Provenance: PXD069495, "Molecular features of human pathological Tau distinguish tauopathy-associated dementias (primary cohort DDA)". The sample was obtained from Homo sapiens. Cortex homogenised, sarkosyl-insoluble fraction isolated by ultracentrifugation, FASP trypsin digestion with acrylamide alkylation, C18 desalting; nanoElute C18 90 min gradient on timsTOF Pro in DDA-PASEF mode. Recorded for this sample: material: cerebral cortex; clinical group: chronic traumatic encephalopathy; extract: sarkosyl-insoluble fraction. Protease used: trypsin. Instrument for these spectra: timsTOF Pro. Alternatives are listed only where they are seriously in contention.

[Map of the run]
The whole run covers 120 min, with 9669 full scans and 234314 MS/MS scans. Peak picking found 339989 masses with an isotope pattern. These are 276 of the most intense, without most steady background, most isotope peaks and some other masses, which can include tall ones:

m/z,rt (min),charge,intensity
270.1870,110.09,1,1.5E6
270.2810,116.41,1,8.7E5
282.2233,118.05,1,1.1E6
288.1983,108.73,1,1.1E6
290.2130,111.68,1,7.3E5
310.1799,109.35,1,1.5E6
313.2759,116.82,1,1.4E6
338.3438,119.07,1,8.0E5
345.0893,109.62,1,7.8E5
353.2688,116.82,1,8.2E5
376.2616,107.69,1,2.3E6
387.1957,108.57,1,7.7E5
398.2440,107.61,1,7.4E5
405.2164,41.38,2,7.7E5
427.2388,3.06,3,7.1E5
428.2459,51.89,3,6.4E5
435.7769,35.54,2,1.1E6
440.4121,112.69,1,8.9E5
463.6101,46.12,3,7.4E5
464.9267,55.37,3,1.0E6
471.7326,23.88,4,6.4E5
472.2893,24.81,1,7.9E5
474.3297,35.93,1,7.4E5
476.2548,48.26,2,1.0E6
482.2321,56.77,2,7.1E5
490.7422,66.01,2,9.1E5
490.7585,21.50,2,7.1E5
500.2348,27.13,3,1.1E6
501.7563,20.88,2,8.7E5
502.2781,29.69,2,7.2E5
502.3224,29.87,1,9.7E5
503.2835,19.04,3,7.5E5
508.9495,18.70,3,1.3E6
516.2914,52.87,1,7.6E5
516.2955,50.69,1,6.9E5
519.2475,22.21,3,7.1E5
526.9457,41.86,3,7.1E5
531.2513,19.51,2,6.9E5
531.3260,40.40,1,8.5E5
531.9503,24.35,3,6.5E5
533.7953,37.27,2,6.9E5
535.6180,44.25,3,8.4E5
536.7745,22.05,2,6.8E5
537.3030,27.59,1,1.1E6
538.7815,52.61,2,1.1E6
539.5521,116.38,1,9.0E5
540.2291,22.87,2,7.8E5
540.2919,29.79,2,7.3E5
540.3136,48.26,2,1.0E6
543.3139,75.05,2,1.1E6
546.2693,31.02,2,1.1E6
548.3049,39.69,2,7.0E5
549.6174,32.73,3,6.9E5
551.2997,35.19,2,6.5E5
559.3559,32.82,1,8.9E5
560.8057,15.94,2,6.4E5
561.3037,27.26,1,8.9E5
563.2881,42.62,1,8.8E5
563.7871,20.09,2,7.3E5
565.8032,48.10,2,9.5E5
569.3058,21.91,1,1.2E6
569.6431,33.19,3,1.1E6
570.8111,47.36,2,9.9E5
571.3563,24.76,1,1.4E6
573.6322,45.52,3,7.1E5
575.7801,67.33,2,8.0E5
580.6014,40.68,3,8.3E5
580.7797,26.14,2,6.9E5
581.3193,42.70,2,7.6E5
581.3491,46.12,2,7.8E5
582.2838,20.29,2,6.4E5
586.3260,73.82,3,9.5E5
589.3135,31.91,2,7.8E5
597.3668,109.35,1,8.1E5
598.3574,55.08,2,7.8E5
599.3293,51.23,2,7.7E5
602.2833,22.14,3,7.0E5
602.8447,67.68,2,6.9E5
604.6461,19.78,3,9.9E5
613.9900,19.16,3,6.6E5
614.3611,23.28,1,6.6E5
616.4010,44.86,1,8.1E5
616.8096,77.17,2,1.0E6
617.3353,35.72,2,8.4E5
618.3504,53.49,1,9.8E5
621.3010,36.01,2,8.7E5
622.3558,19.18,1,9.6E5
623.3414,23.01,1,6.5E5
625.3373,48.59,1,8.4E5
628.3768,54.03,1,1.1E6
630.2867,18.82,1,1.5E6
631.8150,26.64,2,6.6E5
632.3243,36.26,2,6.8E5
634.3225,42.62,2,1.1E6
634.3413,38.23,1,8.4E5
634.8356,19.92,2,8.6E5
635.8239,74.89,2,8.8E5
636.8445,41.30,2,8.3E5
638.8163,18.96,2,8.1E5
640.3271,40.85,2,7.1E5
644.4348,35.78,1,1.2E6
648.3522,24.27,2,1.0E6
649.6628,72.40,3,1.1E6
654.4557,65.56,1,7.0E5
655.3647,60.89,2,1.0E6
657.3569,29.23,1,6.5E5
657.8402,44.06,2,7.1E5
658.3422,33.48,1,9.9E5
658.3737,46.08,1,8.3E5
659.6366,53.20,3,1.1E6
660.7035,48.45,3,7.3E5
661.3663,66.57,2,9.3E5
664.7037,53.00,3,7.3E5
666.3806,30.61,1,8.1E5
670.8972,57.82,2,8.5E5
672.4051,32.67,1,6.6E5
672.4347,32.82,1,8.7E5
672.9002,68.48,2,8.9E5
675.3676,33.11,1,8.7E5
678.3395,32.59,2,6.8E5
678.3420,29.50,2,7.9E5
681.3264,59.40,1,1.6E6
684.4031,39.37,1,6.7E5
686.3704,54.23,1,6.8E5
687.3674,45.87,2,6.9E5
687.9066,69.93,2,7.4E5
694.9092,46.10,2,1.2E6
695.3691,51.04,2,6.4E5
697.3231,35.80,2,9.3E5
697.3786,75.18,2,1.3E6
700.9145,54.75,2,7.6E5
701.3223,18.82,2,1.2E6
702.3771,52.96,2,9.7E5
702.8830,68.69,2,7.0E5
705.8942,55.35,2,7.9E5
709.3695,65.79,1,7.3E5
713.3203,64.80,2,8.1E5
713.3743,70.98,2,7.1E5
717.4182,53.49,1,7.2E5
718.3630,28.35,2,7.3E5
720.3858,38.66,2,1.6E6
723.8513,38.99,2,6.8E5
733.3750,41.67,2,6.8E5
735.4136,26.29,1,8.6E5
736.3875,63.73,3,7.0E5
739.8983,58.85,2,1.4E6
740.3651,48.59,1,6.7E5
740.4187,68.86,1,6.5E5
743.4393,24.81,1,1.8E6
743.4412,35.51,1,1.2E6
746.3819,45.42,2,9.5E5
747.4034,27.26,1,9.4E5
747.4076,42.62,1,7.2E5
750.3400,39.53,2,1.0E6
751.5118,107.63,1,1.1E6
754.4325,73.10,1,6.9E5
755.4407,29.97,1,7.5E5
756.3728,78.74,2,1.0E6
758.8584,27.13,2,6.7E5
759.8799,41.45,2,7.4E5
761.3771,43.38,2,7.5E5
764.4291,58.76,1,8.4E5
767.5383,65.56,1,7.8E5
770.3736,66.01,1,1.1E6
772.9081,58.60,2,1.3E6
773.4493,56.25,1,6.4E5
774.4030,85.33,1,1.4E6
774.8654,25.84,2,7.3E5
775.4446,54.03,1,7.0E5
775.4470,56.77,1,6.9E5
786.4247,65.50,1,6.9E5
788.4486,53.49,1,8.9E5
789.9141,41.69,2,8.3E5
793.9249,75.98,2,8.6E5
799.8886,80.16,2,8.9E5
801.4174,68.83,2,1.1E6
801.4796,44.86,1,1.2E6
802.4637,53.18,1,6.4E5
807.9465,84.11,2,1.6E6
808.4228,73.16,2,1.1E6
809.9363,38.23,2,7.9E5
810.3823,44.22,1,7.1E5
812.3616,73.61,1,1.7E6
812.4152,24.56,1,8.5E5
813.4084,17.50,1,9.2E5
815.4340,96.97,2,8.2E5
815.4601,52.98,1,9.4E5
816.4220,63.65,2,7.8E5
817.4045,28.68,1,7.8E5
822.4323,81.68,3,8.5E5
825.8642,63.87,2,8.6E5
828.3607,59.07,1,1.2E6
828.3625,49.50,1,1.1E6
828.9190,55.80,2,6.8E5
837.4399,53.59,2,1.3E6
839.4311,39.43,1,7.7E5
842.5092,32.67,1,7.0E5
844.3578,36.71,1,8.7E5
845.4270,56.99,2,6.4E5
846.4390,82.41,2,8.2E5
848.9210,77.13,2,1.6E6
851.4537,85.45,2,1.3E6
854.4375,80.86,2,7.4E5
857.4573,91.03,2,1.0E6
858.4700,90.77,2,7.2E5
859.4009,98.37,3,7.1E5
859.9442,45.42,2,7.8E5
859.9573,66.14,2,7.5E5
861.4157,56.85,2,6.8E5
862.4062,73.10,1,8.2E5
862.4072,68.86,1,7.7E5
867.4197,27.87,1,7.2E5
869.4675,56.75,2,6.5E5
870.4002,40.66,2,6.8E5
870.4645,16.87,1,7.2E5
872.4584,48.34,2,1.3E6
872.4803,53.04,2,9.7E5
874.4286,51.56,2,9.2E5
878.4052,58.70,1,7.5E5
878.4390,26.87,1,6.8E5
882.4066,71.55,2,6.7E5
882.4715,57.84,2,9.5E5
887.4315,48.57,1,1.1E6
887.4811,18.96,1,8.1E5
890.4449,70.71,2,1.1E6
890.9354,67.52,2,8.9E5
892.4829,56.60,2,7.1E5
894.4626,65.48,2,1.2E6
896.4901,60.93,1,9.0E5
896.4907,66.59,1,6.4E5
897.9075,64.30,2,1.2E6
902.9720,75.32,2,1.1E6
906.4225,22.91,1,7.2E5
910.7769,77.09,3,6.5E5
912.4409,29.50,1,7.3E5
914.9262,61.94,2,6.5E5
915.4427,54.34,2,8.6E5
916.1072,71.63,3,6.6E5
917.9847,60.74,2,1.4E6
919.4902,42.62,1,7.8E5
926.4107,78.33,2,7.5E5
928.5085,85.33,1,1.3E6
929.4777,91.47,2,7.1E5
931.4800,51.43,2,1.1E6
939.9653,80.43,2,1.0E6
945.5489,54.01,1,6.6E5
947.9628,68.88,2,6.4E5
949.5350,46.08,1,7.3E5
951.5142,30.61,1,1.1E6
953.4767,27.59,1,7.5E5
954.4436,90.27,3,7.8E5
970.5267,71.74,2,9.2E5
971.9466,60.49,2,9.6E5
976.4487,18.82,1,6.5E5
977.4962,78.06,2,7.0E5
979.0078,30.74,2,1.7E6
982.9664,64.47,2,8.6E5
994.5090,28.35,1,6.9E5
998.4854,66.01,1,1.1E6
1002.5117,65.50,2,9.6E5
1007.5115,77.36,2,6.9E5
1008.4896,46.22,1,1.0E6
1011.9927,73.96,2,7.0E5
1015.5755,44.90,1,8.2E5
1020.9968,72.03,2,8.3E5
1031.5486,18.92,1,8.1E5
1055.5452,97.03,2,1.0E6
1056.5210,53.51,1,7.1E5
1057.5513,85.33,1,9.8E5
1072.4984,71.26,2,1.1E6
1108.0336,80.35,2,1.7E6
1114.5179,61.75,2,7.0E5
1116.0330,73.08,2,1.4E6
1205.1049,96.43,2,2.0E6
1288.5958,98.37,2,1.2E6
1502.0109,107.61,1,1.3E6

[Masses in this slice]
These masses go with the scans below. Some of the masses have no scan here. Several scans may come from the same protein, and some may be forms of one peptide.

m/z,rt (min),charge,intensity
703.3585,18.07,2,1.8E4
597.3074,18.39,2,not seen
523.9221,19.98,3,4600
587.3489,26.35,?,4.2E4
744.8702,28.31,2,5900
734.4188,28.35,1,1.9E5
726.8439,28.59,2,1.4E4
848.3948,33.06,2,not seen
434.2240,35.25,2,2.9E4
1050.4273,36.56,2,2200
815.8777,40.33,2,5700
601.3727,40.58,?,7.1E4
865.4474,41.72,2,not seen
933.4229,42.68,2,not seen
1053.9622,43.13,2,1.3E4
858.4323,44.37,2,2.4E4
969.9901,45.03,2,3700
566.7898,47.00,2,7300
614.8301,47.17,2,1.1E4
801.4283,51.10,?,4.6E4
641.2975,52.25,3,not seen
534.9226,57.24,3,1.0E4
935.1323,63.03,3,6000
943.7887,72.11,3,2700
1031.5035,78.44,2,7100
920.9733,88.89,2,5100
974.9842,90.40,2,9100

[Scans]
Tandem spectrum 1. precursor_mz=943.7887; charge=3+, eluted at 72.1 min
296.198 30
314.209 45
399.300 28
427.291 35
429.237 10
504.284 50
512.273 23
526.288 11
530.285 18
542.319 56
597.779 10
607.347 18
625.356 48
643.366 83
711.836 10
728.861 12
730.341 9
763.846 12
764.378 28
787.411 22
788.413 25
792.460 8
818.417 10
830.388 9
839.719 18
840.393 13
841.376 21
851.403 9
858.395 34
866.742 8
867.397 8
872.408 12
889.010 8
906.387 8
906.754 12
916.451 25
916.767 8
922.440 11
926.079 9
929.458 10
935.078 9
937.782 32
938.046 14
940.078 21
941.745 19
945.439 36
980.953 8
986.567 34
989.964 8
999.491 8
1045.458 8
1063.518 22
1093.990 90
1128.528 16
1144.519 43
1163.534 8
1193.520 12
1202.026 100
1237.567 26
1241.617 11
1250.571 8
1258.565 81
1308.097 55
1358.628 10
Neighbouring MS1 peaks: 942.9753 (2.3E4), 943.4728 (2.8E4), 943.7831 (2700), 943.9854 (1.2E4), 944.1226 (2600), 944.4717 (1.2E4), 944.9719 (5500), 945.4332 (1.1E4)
Annotated peaks:
| m/z | ion |
|---|---|
| 504.284 | y4 |
| 818.417 | y6 +WQ |
| 1045.458 | y17++ |
| 1093.990 | y18++ +P |
| 1144.519 | y19++ +T |
| 1202.026 | y20++ +D |
| 1258.565 | y21++ +I |
| 1308.097 | y22++ +V |
| 872.408 | y22+++ |
| 1358.628 | y23++ +T |
| 314.209 | b3 +LTV |
| 427.291 | b4 +I |
| 542.319 | b5 +D |
| 643.366 | b6 +T |
| 1163.534 | b20++ |
| 906.387 | y14-NH3++ |
| 1193.520 | y20-NH3++ |
| 296.198 | b3-H2O |
| 625.356 | b6-H2O |
| 937.782 | precursor-H2O+++ |
| 429.237 | int(TVID) |
Assignment: LTVIDTPGFGDHINNENC(pam)WQPIM(ox)K
Match probability: 0.90
Not ruled out: none in contention

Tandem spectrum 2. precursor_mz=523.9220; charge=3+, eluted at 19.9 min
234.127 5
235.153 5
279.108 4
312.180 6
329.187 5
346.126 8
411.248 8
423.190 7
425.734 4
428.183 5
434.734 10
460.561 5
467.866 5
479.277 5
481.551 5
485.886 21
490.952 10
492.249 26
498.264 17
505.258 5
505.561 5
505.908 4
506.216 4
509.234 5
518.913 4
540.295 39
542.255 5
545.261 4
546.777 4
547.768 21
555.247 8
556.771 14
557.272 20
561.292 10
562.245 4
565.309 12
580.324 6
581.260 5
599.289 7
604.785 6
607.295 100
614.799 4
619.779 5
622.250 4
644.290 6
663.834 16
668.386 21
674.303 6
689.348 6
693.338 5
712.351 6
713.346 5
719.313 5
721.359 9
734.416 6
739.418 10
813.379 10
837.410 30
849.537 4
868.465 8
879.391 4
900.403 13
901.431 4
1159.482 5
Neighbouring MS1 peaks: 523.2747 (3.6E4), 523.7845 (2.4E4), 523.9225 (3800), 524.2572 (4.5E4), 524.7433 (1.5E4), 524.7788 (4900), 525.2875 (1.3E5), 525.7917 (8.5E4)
Annotated peaks:
| m/z | ion |
|---|---|
| 312.180 | y2 +HR |
| 411.248 | y3 +V |
| 540.295 | y4 +E |
| 668.386 | y5 +K |
| 739.418 | y6 +A |
| 868.465 | y7 +E |
| 434.734 | y7++ |
| 492.249 | y8++ +D |
| 556.771 | y9++ +E |
| 607.295 | y10++ +T |
| 663.834 | y11++ +I |
| 425.734 | y7-H2O++ |
| 547.768 | y9-H2O++ |
| 712.351 | y12-NH3++ |
| 329.187 | a3 |
| 346.126 | int(TED) |
Assignment: ENITEDEAKEVHR
Match probability: 0.99
Not ruled out: none in contention

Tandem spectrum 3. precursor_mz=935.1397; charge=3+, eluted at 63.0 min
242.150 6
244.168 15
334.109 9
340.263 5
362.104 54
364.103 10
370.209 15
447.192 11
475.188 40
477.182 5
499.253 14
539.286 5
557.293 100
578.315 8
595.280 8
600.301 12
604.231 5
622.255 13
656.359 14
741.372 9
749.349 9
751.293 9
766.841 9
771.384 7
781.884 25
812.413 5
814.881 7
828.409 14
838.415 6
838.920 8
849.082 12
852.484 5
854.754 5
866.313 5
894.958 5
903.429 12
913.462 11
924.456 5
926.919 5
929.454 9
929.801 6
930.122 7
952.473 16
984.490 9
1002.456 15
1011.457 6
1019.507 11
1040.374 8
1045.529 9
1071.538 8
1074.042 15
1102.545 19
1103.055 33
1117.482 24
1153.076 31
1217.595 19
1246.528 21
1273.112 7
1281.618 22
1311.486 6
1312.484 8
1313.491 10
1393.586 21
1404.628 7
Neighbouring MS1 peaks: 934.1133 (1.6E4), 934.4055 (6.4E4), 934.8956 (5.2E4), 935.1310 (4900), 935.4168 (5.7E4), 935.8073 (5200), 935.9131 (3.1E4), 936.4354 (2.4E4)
Annotated peaks:
| m/z | ion |
|---|---|
| 595.280 | y11++ |
| 781.884 | y14++ +PLY |
| 838.415 | y15++ +L |
| 894.958 | y16++ +I |
| 952.473 | y17++ +D |
| 1045.529 | y19++ +SV |
| 1074.042 | y20++ +G |
| 1102.545 | y21++ +G |
| 1153.076 | y22++ +T |
| 1217.595 | y23++ +E |
| 1281.618 | y24++ +Q |
| 854.754 | y24+++ |
| 242.150 | b2 +IQ |
| 370.209 | b3 +Q |
| 499.253 | b4 +E |
| 600.301 | b5 +T |
| 812.413 | y7-NH3 |
| 1273.112 | y24-NH3++ |
| 929.454 | precursor-NH3+++ |
| 838.920 | y15++ 13C |
| 1103.055 | y21++ 13C |
Assignment: IQQETGGSVDILPLYGDTSQRPSEGR
Match probability: 0.90
Not ruled out: none in contention
Further peaks fit a co-eluting peptide: DDMIFEDC(pam)GDVPSEPK, 2+, precursor 934.39. Ions: b3 362.104, b4 475.188, y5 557.293, b5 622.255, y6 656.359, b6 751.293, y7 771.384, y8 828.409, y9 1002.456, b8 1040.374, y10 1117.482, y11 1246.528, b11 1311.486, y12 1393.586

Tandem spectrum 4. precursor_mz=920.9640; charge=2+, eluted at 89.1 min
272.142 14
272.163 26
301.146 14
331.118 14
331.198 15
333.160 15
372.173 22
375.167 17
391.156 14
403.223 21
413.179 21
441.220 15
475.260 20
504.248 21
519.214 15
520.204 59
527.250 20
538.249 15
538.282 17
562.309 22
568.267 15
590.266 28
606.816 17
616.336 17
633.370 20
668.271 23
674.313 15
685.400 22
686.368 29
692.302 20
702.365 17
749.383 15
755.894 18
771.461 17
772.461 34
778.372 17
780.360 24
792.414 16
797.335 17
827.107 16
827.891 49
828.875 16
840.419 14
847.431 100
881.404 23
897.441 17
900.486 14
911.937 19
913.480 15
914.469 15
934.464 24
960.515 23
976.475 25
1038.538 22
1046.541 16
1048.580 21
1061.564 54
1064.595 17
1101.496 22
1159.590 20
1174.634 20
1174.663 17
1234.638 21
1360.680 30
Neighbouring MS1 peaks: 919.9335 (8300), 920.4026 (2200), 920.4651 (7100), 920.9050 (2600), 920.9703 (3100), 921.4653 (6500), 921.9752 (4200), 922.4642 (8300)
Annotated peaks:
| m/z | ion |
|---|---|
| 562.309 | y4 |
| 847.431 | y7 +GDL |
| 960.515 | y8 +I |
| 1061.564 | y9 +T |
| 1174.663 | y10 +L |
| 520.204 | b4 |
| 780.360 | b6 +FL |
| 881.404 | b7 +T |
| 976.475 | b8-H2O |
| 272.163 | int(TIG) |
| 504.248 | int(QDFL) |
Assignment: FEQDFLTIGDLQLC(pam)K
Match probability: 0.90
Not ruled out: none in contention

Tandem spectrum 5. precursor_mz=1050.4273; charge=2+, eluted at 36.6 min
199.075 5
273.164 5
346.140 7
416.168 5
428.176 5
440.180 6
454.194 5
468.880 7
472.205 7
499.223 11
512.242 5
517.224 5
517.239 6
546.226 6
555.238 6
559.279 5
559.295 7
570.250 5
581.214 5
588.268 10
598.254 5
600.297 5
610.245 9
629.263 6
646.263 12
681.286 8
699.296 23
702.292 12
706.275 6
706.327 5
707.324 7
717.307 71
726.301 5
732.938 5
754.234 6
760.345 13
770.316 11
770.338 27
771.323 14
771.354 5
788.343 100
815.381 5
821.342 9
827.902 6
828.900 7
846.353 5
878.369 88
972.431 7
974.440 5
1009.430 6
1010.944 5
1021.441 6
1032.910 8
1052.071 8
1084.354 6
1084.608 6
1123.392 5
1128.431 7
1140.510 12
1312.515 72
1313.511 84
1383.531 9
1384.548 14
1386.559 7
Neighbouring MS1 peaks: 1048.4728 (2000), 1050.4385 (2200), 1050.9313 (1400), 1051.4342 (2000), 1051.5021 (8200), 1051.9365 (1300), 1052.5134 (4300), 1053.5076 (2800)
Annotated peaks:
| m/z | ion |
|---|---|
| 559.279 | y5 |
| 706.327 | y6 +M(ox) |
| 821.342 | y7 +D |
| 878.369 | y8 +G |
| 1128.431 | y10 +C(triox)V |
| 1312.515 | y12 +PS |
| 1383.531 | y13 +A |
| 517.224 | b5 |
| 646.263 | b6 +E |
| 717.307 | b7 +A |
| 788.343 | b8 +A |
| 972.431 | b10 +PS |
| 499.223 | b5-H2O |
| 699.296 | b7-H2O |
| 770.338 | b8-H2O |
| 771.323 | b8-NH3 |
| 760.345 | a8 |
| 1313.511 | y12 13C |
Assignment: SQEATEAAPSC(triox)VGDM(ox)ADTPR
Match probability: 0.40
Not ruled out: none in contention

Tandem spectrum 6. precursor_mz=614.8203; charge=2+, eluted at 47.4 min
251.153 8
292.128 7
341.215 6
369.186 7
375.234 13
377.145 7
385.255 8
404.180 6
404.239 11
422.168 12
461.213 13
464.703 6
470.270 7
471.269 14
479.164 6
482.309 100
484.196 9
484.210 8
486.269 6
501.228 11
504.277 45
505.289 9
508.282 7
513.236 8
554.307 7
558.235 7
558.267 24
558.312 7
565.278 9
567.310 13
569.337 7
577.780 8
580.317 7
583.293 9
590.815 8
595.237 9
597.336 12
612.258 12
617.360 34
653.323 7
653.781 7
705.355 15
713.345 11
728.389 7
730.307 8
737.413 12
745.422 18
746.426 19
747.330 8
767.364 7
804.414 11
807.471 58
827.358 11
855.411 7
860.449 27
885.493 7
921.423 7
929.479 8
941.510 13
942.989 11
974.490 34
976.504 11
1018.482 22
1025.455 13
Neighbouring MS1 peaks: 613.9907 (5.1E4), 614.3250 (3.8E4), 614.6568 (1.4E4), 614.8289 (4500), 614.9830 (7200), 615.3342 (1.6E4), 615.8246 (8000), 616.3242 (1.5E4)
Annotated peaks:
| m/z | ion |
|---|---|
| 385.255 | y3 +PLR |
| 482.309 | y4 +P |
| 597.336 | y5 +D |
| 807.471 | y7 +PL |
| 404.239 | y7++ |
| 422.168 | b4 |
| 747.330 | b7 +PLD |
| 730.307 | b7-NH3 |
| 827.358 | b8-NH3 |
Assignment: YSGNPLDPPLR
Match probability: 0.70
Not ruled out: none in contention

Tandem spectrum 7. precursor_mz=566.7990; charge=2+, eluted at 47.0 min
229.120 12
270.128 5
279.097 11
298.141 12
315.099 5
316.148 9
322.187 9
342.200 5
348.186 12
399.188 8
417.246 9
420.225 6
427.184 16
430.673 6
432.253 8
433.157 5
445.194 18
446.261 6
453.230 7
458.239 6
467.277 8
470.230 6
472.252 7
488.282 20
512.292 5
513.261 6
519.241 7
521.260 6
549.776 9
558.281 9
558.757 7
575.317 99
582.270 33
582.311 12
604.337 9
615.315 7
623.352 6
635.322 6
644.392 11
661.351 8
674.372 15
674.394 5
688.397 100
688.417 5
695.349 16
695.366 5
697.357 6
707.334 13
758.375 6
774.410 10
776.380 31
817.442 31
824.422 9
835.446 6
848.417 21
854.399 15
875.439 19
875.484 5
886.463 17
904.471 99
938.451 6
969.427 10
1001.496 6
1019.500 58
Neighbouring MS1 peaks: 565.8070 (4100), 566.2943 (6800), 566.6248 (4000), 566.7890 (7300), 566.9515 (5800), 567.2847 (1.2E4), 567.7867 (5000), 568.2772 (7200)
Annotated peaks:
| m/z | ion |
|---|---|
| 417.246 | y3 +LER |
| 488.282 | y4 +A |
| 575.317 | y5 +S |
| 688.397 | y6 +L |
| 817.442 | y7 +E |
| 904.471 | y8 +S |
| 1019.500 | y9 +D |
| 229.120 | b2 +LD |
| 316.148 | b3 +S |
| 445.194 | b4 +E |
| 558.281 | b5 +L |
| 886.463 | y8-H2O |
| 1001.496 | y9-H2O |
| 298.141 | b3-H2O |
| 427.184 | b4-H2O |
Assignment: LDSELSALER
Match probability: 0.99
Not ruled out: none in contention

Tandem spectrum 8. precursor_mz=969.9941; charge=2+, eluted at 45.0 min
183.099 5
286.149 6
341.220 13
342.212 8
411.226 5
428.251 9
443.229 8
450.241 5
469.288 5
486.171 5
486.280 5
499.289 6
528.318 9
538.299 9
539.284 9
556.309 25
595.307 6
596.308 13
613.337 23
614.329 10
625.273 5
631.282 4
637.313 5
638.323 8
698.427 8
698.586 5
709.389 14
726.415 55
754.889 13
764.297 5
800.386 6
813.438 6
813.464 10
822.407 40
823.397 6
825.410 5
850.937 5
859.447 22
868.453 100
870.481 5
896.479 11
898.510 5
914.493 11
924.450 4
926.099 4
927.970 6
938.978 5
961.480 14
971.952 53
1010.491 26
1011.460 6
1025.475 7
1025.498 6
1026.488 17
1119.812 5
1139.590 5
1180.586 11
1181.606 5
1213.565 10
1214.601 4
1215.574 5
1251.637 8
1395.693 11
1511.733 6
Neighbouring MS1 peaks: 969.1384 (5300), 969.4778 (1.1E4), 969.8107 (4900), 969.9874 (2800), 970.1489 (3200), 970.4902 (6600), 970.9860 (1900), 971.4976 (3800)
Annotated peaks:
| m/z | ion |
|---|---|
| 868.453 | y7 |
| 1213.565 | y10 +TED |
| 499.289 | b5 |
| 613.337 | b6 +N |
| 726.415 | b7 +I |
| 596.308 | b6-NH3 |
| 709.389 | b7-NH3 |
| 1511.733 | b14-NH3 |
| 961.480 | precursor-NH3++ |
| 428.251 | int(AKEV) |
Assignment: LAGKENITEDEAKEVHR
Match probability: 0.30
Not ruled out: none in contention

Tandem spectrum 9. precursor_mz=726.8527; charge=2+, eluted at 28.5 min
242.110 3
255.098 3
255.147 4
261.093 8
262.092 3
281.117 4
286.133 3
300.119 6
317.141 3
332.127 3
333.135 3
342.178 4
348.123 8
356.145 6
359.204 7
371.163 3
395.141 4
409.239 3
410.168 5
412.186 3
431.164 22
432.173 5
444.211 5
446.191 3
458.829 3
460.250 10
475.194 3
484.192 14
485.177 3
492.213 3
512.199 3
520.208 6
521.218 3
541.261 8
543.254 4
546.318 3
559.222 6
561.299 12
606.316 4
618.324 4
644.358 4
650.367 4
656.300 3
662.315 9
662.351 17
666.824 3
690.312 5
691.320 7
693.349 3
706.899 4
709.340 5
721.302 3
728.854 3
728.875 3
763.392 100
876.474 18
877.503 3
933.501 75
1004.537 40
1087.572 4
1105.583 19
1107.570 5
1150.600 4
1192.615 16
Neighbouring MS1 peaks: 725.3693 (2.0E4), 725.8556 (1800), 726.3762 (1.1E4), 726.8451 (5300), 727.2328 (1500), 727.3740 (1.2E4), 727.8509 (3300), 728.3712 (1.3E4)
Annotated peaks:
| m/z | ion |
|---|---|
| 359.204 | y3 +SPR |
| 460.250 | y4 +T |
| 561.299 | y5 +T |
| 662.351 | y6 +T |
| 763.392 | y7 +T |
| 876.474 | y8 +I |
| 933.501 | y9 +G |
| 1004.537 | y10 +A |
| 1105.583 | y11 +T |
| 1192.615 | y12 +S |
| 261.093 | b2 +ME |
| 348.123 | b3 +S |
| 520.208 | b5 +TA |
| 690.312 | b7 +GI |
| 255.147 | y2-NH3 |
| 342.178 | y3-NH3 |
| 1087.572 | y11-H2O |
| 431.164 | b4-H2O |
| 559.222 | b6-H2O |
| 492.213 | a5 |
| 662.315 | a7 |
Assignment: MESTAGITTTTSPR
Match probability: 0.99
Not ruled out: none in contention

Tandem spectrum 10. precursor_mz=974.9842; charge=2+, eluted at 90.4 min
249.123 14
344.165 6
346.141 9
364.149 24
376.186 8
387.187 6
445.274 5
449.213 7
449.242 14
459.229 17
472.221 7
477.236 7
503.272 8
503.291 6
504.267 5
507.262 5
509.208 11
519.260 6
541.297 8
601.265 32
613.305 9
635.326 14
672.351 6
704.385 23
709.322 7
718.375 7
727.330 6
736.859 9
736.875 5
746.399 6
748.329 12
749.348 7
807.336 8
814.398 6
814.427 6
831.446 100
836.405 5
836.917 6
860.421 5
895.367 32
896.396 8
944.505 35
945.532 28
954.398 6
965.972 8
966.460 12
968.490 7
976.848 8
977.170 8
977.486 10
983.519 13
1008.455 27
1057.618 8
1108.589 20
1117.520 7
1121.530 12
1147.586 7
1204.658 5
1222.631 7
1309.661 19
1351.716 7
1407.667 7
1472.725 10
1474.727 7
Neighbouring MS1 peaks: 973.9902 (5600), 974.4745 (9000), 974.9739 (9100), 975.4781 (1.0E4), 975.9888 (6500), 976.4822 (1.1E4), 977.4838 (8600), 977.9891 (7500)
Annotated peaks:
| m/z | ion |
|---|---|
| 504.267 | y4 |
| 704.385 | y6 +SI |
| 945.532 | y8 +LQ |
| 1108.589 | y9 +Y |
| 1222.631 | y10 +N |
| 1309.661 | y11 +S |
| 1472.725 | y12 +Y |
| 736.875 | y12++ |
| 836.917 | y14++ +SI |
| 364.149 | b3 +FES |
| 477.236 | b4 +I |
| 727.330 | b6 +YS |
| 1117.520 | b9 +NYL |
| 814.427 | y7-H2O |
| 346.141 | b3-H2O |
| 459.229 | b4-H2O |
| 709.322 | b6-H2O |
| 249.123 | a2 |
| 449.242 | a4 |
| 965.972 | precursor-H2O++ |
| 966.460 | precursor-NH3++ |
| 519.260 | int(NYLQ) |
Assignment: FESIYSNYLQSIEDIK
Match probability: 0.99
Not ruled out: none in contention

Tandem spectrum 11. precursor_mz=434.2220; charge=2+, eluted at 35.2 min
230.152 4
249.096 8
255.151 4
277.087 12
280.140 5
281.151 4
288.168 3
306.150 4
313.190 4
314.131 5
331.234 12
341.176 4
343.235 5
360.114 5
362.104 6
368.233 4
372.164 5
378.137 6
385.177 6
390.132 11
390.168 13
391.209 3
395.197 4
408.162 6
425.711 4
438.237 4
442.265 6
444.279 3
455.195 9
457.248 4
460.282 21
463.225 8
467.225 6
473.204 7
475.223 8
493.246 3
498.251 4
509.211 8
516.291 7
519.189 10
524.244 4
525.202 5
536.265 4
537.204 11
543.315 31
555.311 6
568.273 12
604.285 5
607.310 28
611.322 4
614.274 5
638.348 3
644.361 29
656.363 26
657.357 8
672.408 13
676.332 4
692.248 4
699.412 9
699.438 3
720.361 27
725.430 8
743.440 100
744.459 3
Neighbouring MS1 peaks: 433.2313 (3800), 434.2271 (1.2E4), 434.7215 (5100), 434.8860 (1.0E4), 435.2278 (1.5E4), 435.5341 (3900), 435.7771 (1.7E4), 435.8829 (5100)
Annotated peaks: no assignments
Assignment: unidentified

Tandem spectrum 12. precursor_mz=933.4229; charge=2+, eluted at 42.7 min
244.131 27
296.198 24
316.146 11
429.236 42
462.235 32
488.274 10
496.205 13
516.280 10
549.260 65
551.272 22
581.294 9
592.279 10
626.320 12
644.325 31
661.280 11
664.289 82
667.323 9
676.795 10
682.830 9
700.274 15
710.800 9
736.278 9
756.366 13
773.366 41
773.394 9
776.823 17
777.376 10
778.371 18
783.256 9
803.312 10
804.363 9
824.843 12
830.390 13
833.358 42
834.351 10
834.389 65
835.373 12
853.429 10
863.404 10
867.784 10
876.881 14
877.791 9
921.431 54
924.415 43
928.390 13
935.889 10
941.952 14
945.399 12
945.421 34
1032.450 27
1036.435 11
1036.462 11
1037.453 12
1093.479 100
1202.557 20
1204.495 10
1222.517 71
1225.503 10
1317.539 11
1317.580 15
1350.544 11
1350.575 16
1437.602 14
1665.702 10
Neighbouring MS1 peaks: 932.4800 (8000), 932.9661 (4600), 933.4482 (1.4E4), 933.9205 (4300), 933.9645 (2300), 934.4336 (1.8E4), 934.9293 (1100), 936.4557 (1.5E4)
Annotated peaks:
| m/z | ion |
|---|---|
| 462.235 | y4 |
| 549.260 | y5 +S |
| 664.289 | y6 +D |
| 777.376 | y7 +L |
| 834.389 | y8 +G |
| 921.431 | y9 +S |
| 1036.462 | y10 +D |
| 1093.479 | y11 +G |
| 1222.517 | y12 +E |
| 1350.575 | y13 +Q |
| 1437.602 | y14 +S |
| 776.823 | y15++ +D |
| 1665.702 | y16 +L |
| 833.358 | y16++ |
| 876.881 | y17++ +S |
| 429.236 | b4 |
| 644.325 | b6 +SQ |
| 773.366 | b7 +E |
| 830.390 | b8 +G |
| 945.421 | b9 +D |
| 1032.450 | b10 +S |
| 1202.557 | b12 +GL |
| 1317.580 | b13 +D |
| 1204.495 | y12-H2O |
| 710.800 | y14-NH3++ |
| 824.843 | y16-NH3++ |
| 296.198 | b3-H2O |
| 626.320 | b6-H2O |
| 928.390 | b9-NH3 |
| 924.415 | precursor-H2O++ |
Assignment: LSLDSQEGDSGLDSGTER
Match probability: 0.99
Not ruled out: none in contention

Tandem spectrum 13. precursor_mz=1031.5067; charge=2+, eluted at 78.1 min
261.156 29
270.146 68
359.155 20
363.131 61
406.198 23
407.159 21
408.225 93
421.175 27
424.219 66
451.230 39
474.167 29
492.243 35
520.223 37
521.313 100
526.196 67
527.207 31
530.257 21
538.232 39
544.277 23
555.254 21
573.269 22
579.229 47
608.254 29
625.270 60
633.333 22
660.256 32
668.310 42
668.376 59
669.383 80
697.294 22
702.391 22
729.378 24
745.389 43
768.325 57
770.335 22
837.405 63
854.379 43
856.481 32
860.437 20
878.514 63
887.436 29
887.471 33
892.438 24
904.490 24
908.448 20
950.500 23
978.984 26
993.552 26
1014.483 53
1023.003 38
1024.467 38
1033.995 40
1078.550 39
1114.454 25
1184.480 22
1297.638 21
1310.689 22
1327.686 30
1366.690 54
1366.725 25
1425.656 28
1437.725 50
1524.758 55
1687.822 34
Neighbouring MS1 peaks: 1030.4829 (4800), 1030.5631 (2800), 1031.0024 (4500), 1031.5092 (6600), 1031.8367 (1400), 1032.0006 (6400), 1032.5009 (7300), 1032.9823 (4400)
Annotated peaks:
| m/z | ion |
|---|---|
| 261.156 | y2 +NK |
| 408.225 | y3 +F |
| 521.313 | y4 +L |
| 668.376 | y5 +F |
| 878.514 | y7 +PI |
| 1366.690 | y12 |
| 1437.725 | y13 +A |
| 1524.758 | y14 +S |
| 1687.822 | y15 +Y |
| 538.232 | b4 |
| 625.270 | b5 +S |
| 854.379 | b8 +AGT |
| 1184.480 | b11 +DTN |
| 520.223 | b4-H2O |
| 1023.003 | precursor-NH3++ |
Assignment: VC(pam)TYSAGTDTNPIFLFNK
Match probability: 0.99
Not ruled out: none in contention
Further peaks fit a co-eluting peptide: M(ox)SQYLESMQIGDTIEFR, 2+, precursor 1032.48. Ions: b3 363.131, y3 451.230, b4 526.196, b6 768.325, y7 837.405, y9 1078.550, b9 1114.454, y12 1425.656

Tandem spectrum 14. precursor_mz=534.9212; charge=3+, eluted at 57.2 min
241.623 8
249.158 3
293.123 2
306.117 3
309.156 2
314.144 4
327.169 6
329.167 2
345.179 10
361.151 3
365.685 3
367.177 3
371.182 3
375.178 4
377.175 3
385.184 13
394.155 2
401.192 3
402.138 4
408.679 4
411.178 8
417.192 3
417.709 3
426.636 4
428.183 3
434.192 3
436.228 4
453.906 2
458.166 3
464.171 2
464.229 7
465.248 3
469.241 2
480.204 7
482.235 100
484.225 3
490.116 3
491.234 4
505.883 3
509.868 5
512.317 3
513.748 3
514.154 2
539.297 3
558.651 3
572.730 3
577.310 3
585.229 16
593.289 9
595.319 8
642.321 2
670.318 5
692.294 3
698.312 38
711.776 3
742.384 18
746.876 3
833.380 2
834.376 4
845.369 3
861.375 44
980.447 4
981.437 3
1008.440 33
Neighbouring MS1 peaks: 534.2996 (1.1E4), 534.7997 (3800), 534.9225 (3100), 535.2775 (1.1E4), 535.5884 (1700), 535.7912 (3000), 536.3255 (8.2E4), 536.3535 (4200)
Annotated peaks:
| m/z | ion |
|---|---|
| 314.144 | y3 +TGH |
| 385.184 | y4 +A |
| 482.235 | y5 +P |
| 241.623 | y5++ |
| 595.319 | y6 +I |
| 742.384 | y7 +F |
| 411.178 | b3 +VHC(pam) |
| 585.229 | b4 +C(pam) |
| 698.312 | b5 +L |
| 861.375 | b6 +Y |
| 1008.440 | b7 +F |
| 367.177 | y4-H2O |
| 464.229 | y5-H2O |
| 577.310 | y6-H2O |
| 670.318 | a5 |
| 833.380 | a6 |
| 980.447 | a7 |
Assignment: VHC(pam)C(pam)LYFIPATGH
Match probability: 0.99
Not ruled out: none in contention

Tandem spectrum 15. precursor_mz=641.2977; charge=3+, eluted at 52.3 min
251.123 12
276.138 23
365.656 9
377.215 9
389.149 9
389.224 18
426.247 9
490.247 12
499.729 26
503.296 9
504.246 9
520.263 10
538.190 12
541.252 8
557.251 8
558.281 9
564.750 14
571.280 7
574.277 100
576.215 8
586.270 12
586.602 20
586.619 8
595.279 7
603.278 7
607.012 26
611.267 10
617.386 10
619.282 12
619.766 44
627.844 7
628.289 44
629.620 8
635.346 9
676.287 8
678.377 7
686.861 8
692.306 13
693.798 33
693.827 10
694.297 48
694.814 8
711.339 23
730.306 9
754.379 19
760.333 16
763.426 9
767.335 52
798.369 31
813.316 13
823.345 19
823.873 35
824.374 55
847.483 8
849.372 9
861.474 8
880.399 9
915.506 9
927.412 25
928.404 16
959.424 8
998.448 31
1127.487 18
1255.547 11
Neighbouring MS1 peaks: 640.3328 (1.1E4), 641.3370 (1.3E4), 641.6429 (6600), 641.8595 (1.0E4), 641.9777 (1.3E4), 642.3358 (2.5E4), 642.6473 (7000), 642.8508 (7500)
Annotated peaks:
| m/z | ion |
|---|---|
| 574.277 | y4 |
| 711.339 | y5 +H |
| 798.369 | y6 +S |
| 927.412 | y7 +E |
| 998.448 | y8 +A |
| 499.729 | y8++ |
| 1127.487 | y9 +E |
| 1255.547 | y10 +Q |
| 628.289 | y10++ |
| 693.798 | y11++ +M |
| 767.335 | y12++ +F |
| 823.873 | y13++ +L |
| 276.138 | b2 +FQ |
| 389.224 | b3 +L |
| 557.251 | y4-NH3 |
| 619.282 | y10-H2O++ |
| 619.766 | y10-NH3++ |
| 389.149 | int(MQE) |
| 520.263 | int(QLFM) |
| 694.297 | y11++ 13C |
| 824.374 | y13++ 13C |
Assignment: FQLFMQEAESHPQC(pam)R
Match probability: 0.99
Not ruled out: none in contention

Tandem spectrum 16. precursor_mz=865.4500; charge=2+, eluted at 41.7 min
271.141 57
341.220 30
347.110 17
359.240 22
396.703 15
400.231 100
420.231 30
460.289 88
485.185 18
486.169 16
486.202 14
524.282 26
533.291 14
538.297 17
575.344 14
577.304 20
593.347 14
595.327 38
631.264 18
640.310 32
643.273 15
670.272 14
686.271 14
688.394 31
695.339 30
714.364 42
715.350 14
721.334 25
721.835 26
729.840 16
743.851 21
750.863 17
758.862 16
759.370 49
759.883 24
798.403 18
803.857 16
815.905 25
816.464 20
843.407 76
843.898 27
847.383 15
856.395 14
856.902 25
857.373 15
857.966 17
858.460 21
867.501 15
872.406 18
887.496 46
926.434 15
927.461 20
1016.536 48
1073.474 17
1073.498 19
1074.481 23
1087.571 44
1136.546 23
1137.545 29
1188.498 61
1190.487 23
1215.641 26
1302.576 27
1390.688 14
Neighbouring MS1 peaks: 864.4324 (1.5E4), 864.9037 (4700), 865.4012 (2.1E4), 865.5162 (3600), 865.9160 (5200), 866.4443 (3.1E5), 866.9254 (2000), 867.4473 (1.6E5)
Annotated peaks:
| m/z | ion |
|---|---|
| 359.240 | y3 +IAR |
| 460.289 | y4 +T |
| 688.394 | y6 +EV |
| 816.464 | y7 +Q |
| 887.496 | y8 +A |
| 1016.536 | y9 +E |
| 1087.571 | y10 +A |
| 1215.641 | y11 +Q |
| 695.339 | y12++ +C(pam) |
| 759.370 | y13++ +Q |
| 815.905 | y14++ +I |
| 341.220 | b3 +VIQ |
| 714.364 | b6 +C(pam)QA |
| 843.407 | b7 +E |
| 750.863 | y13-NH3++ |
Assignment: VIQC(pam)QAEAQEVTIAR
Match probability: 0.99
Not ruled out: none in contention

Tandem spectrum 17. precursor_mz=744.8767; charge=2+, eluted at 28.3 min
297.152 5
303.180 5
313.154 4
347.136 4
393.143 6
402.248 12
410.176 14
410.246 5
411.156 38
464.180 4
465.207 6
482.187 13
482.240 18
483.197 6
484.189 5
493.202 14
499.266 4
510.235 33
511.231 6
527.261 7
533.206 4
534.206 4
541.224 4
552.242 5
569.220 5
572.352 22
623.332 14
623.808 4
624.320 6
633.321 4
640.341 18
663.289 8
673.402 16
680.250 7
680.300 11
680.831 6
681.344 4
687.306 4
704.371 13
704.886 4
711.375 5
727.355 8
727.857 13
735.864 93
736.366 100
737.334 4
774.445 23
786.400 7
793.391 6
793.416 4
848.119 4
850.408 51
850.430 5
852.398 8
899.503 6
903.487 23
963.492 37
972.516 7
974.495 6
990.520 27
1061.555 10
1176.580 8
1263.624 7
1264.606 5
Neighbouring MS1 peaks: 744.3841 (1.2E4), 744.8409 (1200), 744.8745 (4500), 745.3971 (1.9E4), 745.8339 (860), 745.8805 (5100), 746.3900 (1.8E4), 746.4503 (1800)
Annotated peaks:
| m/z | ion |
|---|---|
| 303.180 | y2 +QR |
| 402.248 | y3 +V |
| 572.352 | y5 +GL |
| 673.402 | y6 +T |
| 774.445 | y7 +T |
| 903.487 | y8 +E |
| 990.520 | y9 +S |
| 1061.555 | y10 +A |
| 1176.580 | y11 +D |
| 1263.624 | y12 +S |
| 680.831 | y13++ +P |
| 313.154 | b3 +QPS |
| 972.516 | y9-H2O |
| 623.808 | y12-NH3++ |
| 411.156 | b4-NH3 |
| 482.187 | b5-NH3 |
| 569.220 | b6-NH3 |
| 735.864 | precursor-H2O++ |
| 736.366 | precursor-NH3++ |
Assignment: QPSDASETTGLVQR
Match probability: 0.99
Not ruled out: none in contention

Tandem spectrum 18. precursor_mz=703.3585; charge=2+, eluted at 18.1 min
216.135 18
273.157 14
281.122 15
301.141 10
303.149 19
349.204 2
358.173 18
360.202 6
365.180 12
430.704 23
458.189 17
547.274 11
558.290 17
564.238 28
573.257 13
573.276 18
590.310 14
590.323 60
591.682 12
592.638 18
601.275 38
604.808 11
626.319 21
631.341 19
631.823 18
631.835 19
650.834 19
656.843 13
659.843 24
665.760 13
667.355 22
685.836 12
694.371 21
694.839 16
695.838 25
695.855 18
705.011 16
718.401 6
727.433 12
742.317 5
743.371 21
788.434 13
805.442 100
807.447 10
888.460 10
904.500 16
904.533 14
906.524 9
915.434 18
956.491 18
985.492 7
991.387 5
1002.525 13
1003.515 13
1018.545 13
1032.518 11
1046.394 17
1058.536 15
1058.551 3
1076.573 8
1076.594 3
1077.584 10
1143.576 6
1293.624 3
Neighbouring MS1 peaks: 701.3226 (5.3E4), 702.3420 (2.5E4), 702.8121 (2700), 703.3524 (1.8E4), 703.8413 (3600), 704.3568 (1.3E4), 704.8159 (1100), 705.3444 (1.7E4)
Annotated peaks:
| m/z | ion |
|---|---|
| 349.204 | y3 +TTK |
| 590.310 | y6 +PSG |
| 718.401 | y7 +K |
| 805.442 | y8 +S |
| 904.500 | y9 +V |
| 1018.545 | y10 +N |
| 631.341 | y12++ +WG |
| 659.843 | y13++ +G |
| 601.275 | b6 |
| 573.276 | y6-NH3 |
| 1058.551 | y11-NH3 |
| 650.834 | y13-H2O++ |
| 303.149 | a3 |
| 694.839 | precursor-NH3++ |
Assignment: SGWGNVSKPSGTTK
Match probability: 0.99
Not ruled out: none in contention

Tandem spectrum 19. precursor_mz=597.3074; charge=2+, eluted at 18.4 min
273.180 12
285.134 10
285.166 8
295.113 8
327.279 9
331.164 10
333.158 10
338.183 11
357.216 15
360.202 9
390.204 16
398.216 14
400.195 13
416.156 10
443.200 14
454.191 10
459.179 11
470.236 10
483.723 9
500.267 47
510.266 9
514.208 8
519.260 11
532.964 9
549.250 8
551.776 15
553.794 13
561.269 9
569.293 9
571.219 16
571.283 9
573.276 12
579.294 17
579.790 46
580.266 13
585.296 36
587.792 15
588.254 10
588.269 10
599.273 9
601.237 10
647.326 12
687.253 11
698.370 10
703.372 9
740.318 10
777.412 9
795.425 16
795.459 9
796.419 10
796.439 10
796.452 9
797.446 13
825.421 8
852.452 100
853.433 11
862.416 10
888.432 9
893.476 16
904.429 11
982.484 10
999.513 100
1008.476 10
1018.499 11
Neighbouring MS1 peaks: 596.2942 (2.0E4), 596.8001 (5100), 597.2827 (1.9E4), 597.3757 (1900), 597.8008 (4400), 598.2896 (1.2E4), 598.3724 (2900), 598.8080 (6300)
Annotated peaks:
| m/z | ion |
|---|---|
| 585.296 | y4 |
| 698.370 | y5 +I |
| 795.425 | y6 +P |
| 398.216 | y6++ |
| 852.452 | y7 +G |
| 999.513 | y8 +F |
| 500.267 | y8++ |
| 982.484 | y8-NH3 |
Assignment: GHFGPIHC(pam)VR
Match probability: 0.99
Not ruled out: none in contention

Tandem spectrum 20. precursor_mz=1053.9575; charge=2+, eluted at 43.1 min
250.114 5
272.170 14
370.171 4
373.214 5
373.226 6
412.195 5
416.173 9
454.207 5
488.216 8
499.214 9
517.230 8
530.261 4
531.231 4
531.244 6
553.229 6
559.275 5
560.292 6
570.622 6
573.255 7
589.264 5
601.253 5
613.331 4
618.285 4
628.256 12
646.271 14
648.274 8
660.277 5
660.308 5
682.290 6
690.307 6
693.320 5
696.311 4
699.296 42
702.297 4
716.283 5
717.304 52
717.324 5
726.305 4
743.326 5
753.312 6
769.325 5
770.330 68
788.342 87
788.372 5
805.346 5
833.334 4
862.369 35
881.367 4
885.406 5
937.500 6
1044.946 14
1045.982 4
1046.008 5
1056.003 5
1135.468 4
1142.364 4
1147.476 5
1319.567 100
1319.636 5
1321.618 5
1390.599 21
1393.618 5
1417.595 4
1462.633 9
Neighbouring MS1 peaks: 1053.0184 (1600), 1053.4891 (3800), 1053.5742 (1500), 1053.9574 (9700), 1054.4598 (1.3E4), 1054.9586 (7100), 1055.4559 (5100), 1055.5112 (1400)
Annotated peaks:
| m/z | ion |
|---|---|
| 272.170 | y2 +PR |
| 373.214 | y3 +T |
| 559.275 | y5 +AD |
| 805.346 | y7 +DM |
| 862.369 | y8 +G |
| 1135.468 | y10 +C(pam)V |
| 1319.567 | y12 +PS |
| 660.277 | y12++ |
| 1390.599 | y13 +A |
| 416.173 | b4 |
| 517.230 | b5 +T |
| 646.271 | b6 +E |
| 717.304 | b7 +A |
| 788.342 | b8 +A |
| 885.406 | b9 +P |
| 1417.595 | b14 |
| 499.214 | b5-H2O |
| 628.256 | b6-H2O |
| 699.296 | b7-H2O |
| 770.330 | b8-H2O |
| 1044.946 | precursor-H2O++ |
Assignment: SQEATEAAPSC(pam)VGDMADTPR
Match probability: 0.99
Not ruled out: none in contention

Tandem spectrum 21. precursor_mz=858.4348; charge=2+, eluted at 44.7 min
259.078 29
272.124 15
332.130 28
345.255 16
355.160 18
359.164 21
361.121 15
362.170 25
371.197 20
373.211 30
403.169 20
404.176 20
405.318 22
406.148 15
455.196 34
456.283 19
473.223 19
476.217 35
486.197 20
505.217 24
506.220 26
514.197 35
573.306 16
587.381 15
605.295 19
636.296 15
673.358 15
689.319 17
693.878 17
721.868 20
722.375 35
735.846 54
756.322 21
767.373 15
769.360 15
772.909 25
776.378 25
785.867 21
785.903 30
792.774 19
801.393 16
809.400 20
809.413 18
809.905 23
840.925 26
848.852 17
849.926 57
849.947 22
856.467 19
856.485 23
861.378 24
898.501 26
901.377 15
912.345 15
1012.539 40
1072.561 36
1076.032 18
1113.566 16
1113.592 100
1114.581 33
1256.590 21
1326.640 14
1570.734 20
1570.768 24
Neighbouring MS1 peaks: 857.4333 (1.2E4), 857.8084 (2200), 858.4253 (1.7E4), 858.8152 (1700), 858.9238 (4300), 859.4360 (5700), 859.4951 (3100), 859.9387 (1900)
Annotated peaks:
| m/z | ion |
|---|---|
| 345.255 | y3 +VVK |
| 587.381 | y5 +LE |
| 898.501 | y8 +SSH |
| 1012.539 | y9 +N |
| 1113.592 | y10 +T |
| 272.124 | b3 +VN(deam)G |
| 735.846 | b14++ |
| 456.283 | y4-H2O |
| 355.160 | b4-H2O |
| 486.197 | b5-H2O |
| 776.378 | b15-H2O++ |
| 849.926 | precursor-NH3++ |
Assignment: VN(deam)GTMVTNSSHLEVVK
Match probability: 0.75
Not ruled out: none in contention

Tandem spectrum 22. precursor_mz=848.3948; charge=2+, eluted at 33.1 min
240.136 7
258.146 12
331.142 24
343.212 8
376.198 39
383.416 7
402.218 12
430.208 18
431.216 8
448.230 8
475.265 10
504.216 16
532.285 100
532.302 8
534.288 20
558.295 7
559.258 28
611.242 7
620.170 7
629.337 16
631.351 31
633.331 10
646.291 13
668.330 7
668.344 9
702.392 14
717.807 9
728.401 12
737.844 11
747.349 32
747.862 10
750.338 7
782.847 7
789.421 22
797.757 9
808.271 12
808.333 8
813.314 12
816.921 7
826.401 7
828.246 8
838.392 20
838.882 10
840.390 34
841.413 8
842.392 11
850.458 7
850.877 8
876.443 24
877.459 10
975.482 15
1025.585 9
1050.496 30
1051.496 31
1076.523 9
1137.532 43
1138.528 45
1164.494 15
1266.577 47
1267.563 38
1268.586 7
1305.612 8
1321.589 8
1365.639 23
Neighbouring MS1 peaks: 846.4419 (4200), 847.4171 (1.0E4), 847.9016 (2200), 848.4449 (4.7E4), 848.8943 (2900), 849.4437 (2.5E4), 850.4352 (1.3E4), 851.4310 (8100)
Annotated peaks:
| m/z | ion |
|---|---|
| 376.198 | y3 +SNR |
| 475.265 | y4 +V |
| 532.285 | y5 +G |
| 631.351 | y6 +V |
| 702.392 | y7 +A |
| 789.421 | y8 +S |
| 876.443 | y9 +S |
| 1050.496 | y10 +C(pam) |
| 1137.532 | y11 +S |
| 1266.577 | y12 +E |
| 1365.639 | y13 +V |
| 747.349 | y14++ +Q |
| 331.142 | b3 +AMQ |
| 430.208 | b4 +V |
| 559.258 | b5 +E |
| 646.291 | b6 +S |
| 1164.494 | b11 |
| 402.218 | a4 |
| 240.136 | int(SAV-H2O) |
| 258.146 | int(SAV) |
| 1051.496 | y10 13C |
| 1138.528 | y11 13C |
Assignment: AMQVESC(pam)SSAVGVSNR
Match probability: 0.99
Not ruled out: none in contention

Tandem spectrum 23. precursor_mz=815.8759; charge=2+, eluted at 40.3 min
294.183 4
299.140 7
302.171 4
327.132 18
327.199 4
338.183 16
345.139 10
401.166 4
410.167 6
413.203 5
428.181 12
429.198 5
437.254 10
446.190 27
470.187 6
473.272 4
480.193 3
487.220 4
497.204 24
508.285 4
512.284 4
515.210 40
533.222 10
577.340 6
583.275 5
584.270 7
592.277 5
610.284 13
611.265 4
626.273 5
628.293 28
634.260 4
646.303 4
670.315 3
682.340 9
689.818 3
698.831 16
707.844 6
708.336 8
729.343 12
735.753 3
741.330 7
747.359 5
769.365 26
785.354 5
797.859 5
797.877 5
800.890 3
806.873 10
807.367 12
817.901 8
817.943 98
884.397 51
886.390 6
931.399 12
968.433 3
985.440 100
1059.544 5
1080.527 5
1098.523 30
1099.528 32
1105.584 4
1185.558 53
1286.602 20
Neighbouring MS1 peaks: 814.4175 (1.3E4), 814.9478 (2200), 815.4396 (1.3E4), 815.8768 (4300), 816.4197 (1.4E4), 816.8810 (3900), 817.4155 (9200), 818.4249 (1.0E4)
Annotated peaks:
| m/z | ion |
|---|---|
| 338.183 | y2 +YR |
| 437.254 | y3 +V |
| 508.285 | y4 +A |
| 682.340 | y5 +C(pam) |
| 769.365 | y6 +S |
| 884.397 | y7 +D |
| 985.440 | y8 +T |
| 1098.523 | y9 +I |
| 1185.558 | y10 +S |
| 1286.602 | y11 +T |
| 707.844 | y12++ +Q |
| 345.139 | b3 +DTQ |
| 446.190 | b4 +T |
| 533.222 | b5 +S |
| 646.303 | b6 +I |
| 747.359 | b7 +T |
| 968.433 | y8-NH3 |
| 1080.527 | y9-H2O |
| 584.270 | y10-H2O++ |
| 698.831 | y12-H2O++ |
| 327.132 | b3-H2O |
| 428.181 | b4-H2O |
| 515.210 | b5-H2O |
| 628.293 | b6-H2O |
| 729.343 | b7-H2O |
| 931.399 | b9-H2O |
| 806.873 | precursor-H2O++ |
| 807.367 | precursor-NH3++ |
| 302.171 | int(TSI) |
| 1099.528 | y9 13C |
Assignment: DTQTSITDSC(pam)AVYR
Match probability: 0.99
Not ruled out: none in contention

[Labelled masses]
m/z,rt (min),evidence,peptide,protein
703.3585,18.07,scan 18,SGWGNVSKPSGTTK,GIGYF2
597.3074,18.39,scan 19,GHFGPIHC(pam)VR,STRAP
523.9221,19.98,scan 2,ENITEDEAKEVHR,BROX
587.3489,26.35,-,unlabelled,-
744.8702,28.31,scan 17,QPSDASETTGLVQR,ARHGEF11
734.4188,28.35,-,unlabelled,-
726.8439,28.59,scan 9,MESTAGITTTTSPR,RB1CC1
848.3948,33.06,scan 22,AMQVESC(pam)SSAVGVSNR,NFAT5
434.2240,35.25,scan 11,unlabelled,-
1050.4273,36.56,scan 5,SQEATEAAPSC(triox)VGDM(ox)ADTPR (only a guess),"SEPTIN9, if the peptide is right"
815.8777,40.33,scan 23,DTQTSITDSC(pam)AVYR,SRPRB
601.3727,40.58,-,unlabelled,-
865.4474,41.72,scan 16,VIQC(pam)QAEAQEVTIAR,BROX
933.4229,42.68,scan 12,LSLDSQEGDSGLDSGTER,ARHGEF11
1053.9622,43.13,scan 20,SQEATEAAPSC(pam)VGDMADTPR,SEPTIN9
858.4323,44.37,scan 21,VN(deam)GTMVTNSSHLEVVK (uncertain),"ARHGEF11, if the peptide is right"
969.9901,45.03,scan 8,LAGKENITEDEAKEVHR (only a guess),"BROX, if the peptide is right"
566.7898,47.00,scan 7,LDSELSALER,RB1CC1
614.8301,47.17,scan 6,YSGNPLDPPLR (uncertain),"VWA8, if the peptide is right"
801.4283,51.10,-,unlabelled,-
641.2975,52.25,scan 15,FQLFMQEAESHPQC(pam)R,ARHGEF11
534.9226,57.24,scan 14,VHC(pam)C(pam)LYFIPATGH,SEPTIN9
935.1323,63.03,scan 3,IQQETGGSVDILPLYGDTSQRPSEGR,a variant or close relative of ARHGEF11
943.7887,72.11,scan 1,LTVIDTPGFGDHINNENC(pam)WQPIM(ox)K,SEPTIN9
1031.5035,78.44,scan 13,VC(pam)TYSAGTDTNPIFLFNK,RB1CC1
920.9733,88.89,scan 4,FEQDFLTIGDLQLC(pam)K,PANK2
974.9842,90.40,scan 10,FESIYSNYLQSIEDIK,RB1CC1

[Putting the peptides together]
- Scans 1, 14 and 20: 3 peptides of Septin-9 (SEPTIN9, Q9UHD8). These scans cover residues 238-257, 358-381 and 408-420 of its 586 residues. Scan 5 may belong here too.
- Scans 2 and 16: 2 peptides of BRO1 domain-containing protein BROX (BROX, Q5VW32). These scans cover residues 133-145 and 184-198 of its 411 residues. Scan 8 may belong here too.
- Scans 3, 12, 15 and 17: 4 peptides of Rho guanine nucleotide exchange factor 11 (ARHGEF11, O15085) or of its close relatives. Scan 21 may belong here too.
- Scans 7, 9, 10 and 13: 4 peptides of RB1-inducible coiled-coil protein 1 (RB1CC1, Q8TDY2). These scans cover residues 59-76, 171-186, 656-669 and 1183-1192 of its 1594 residues.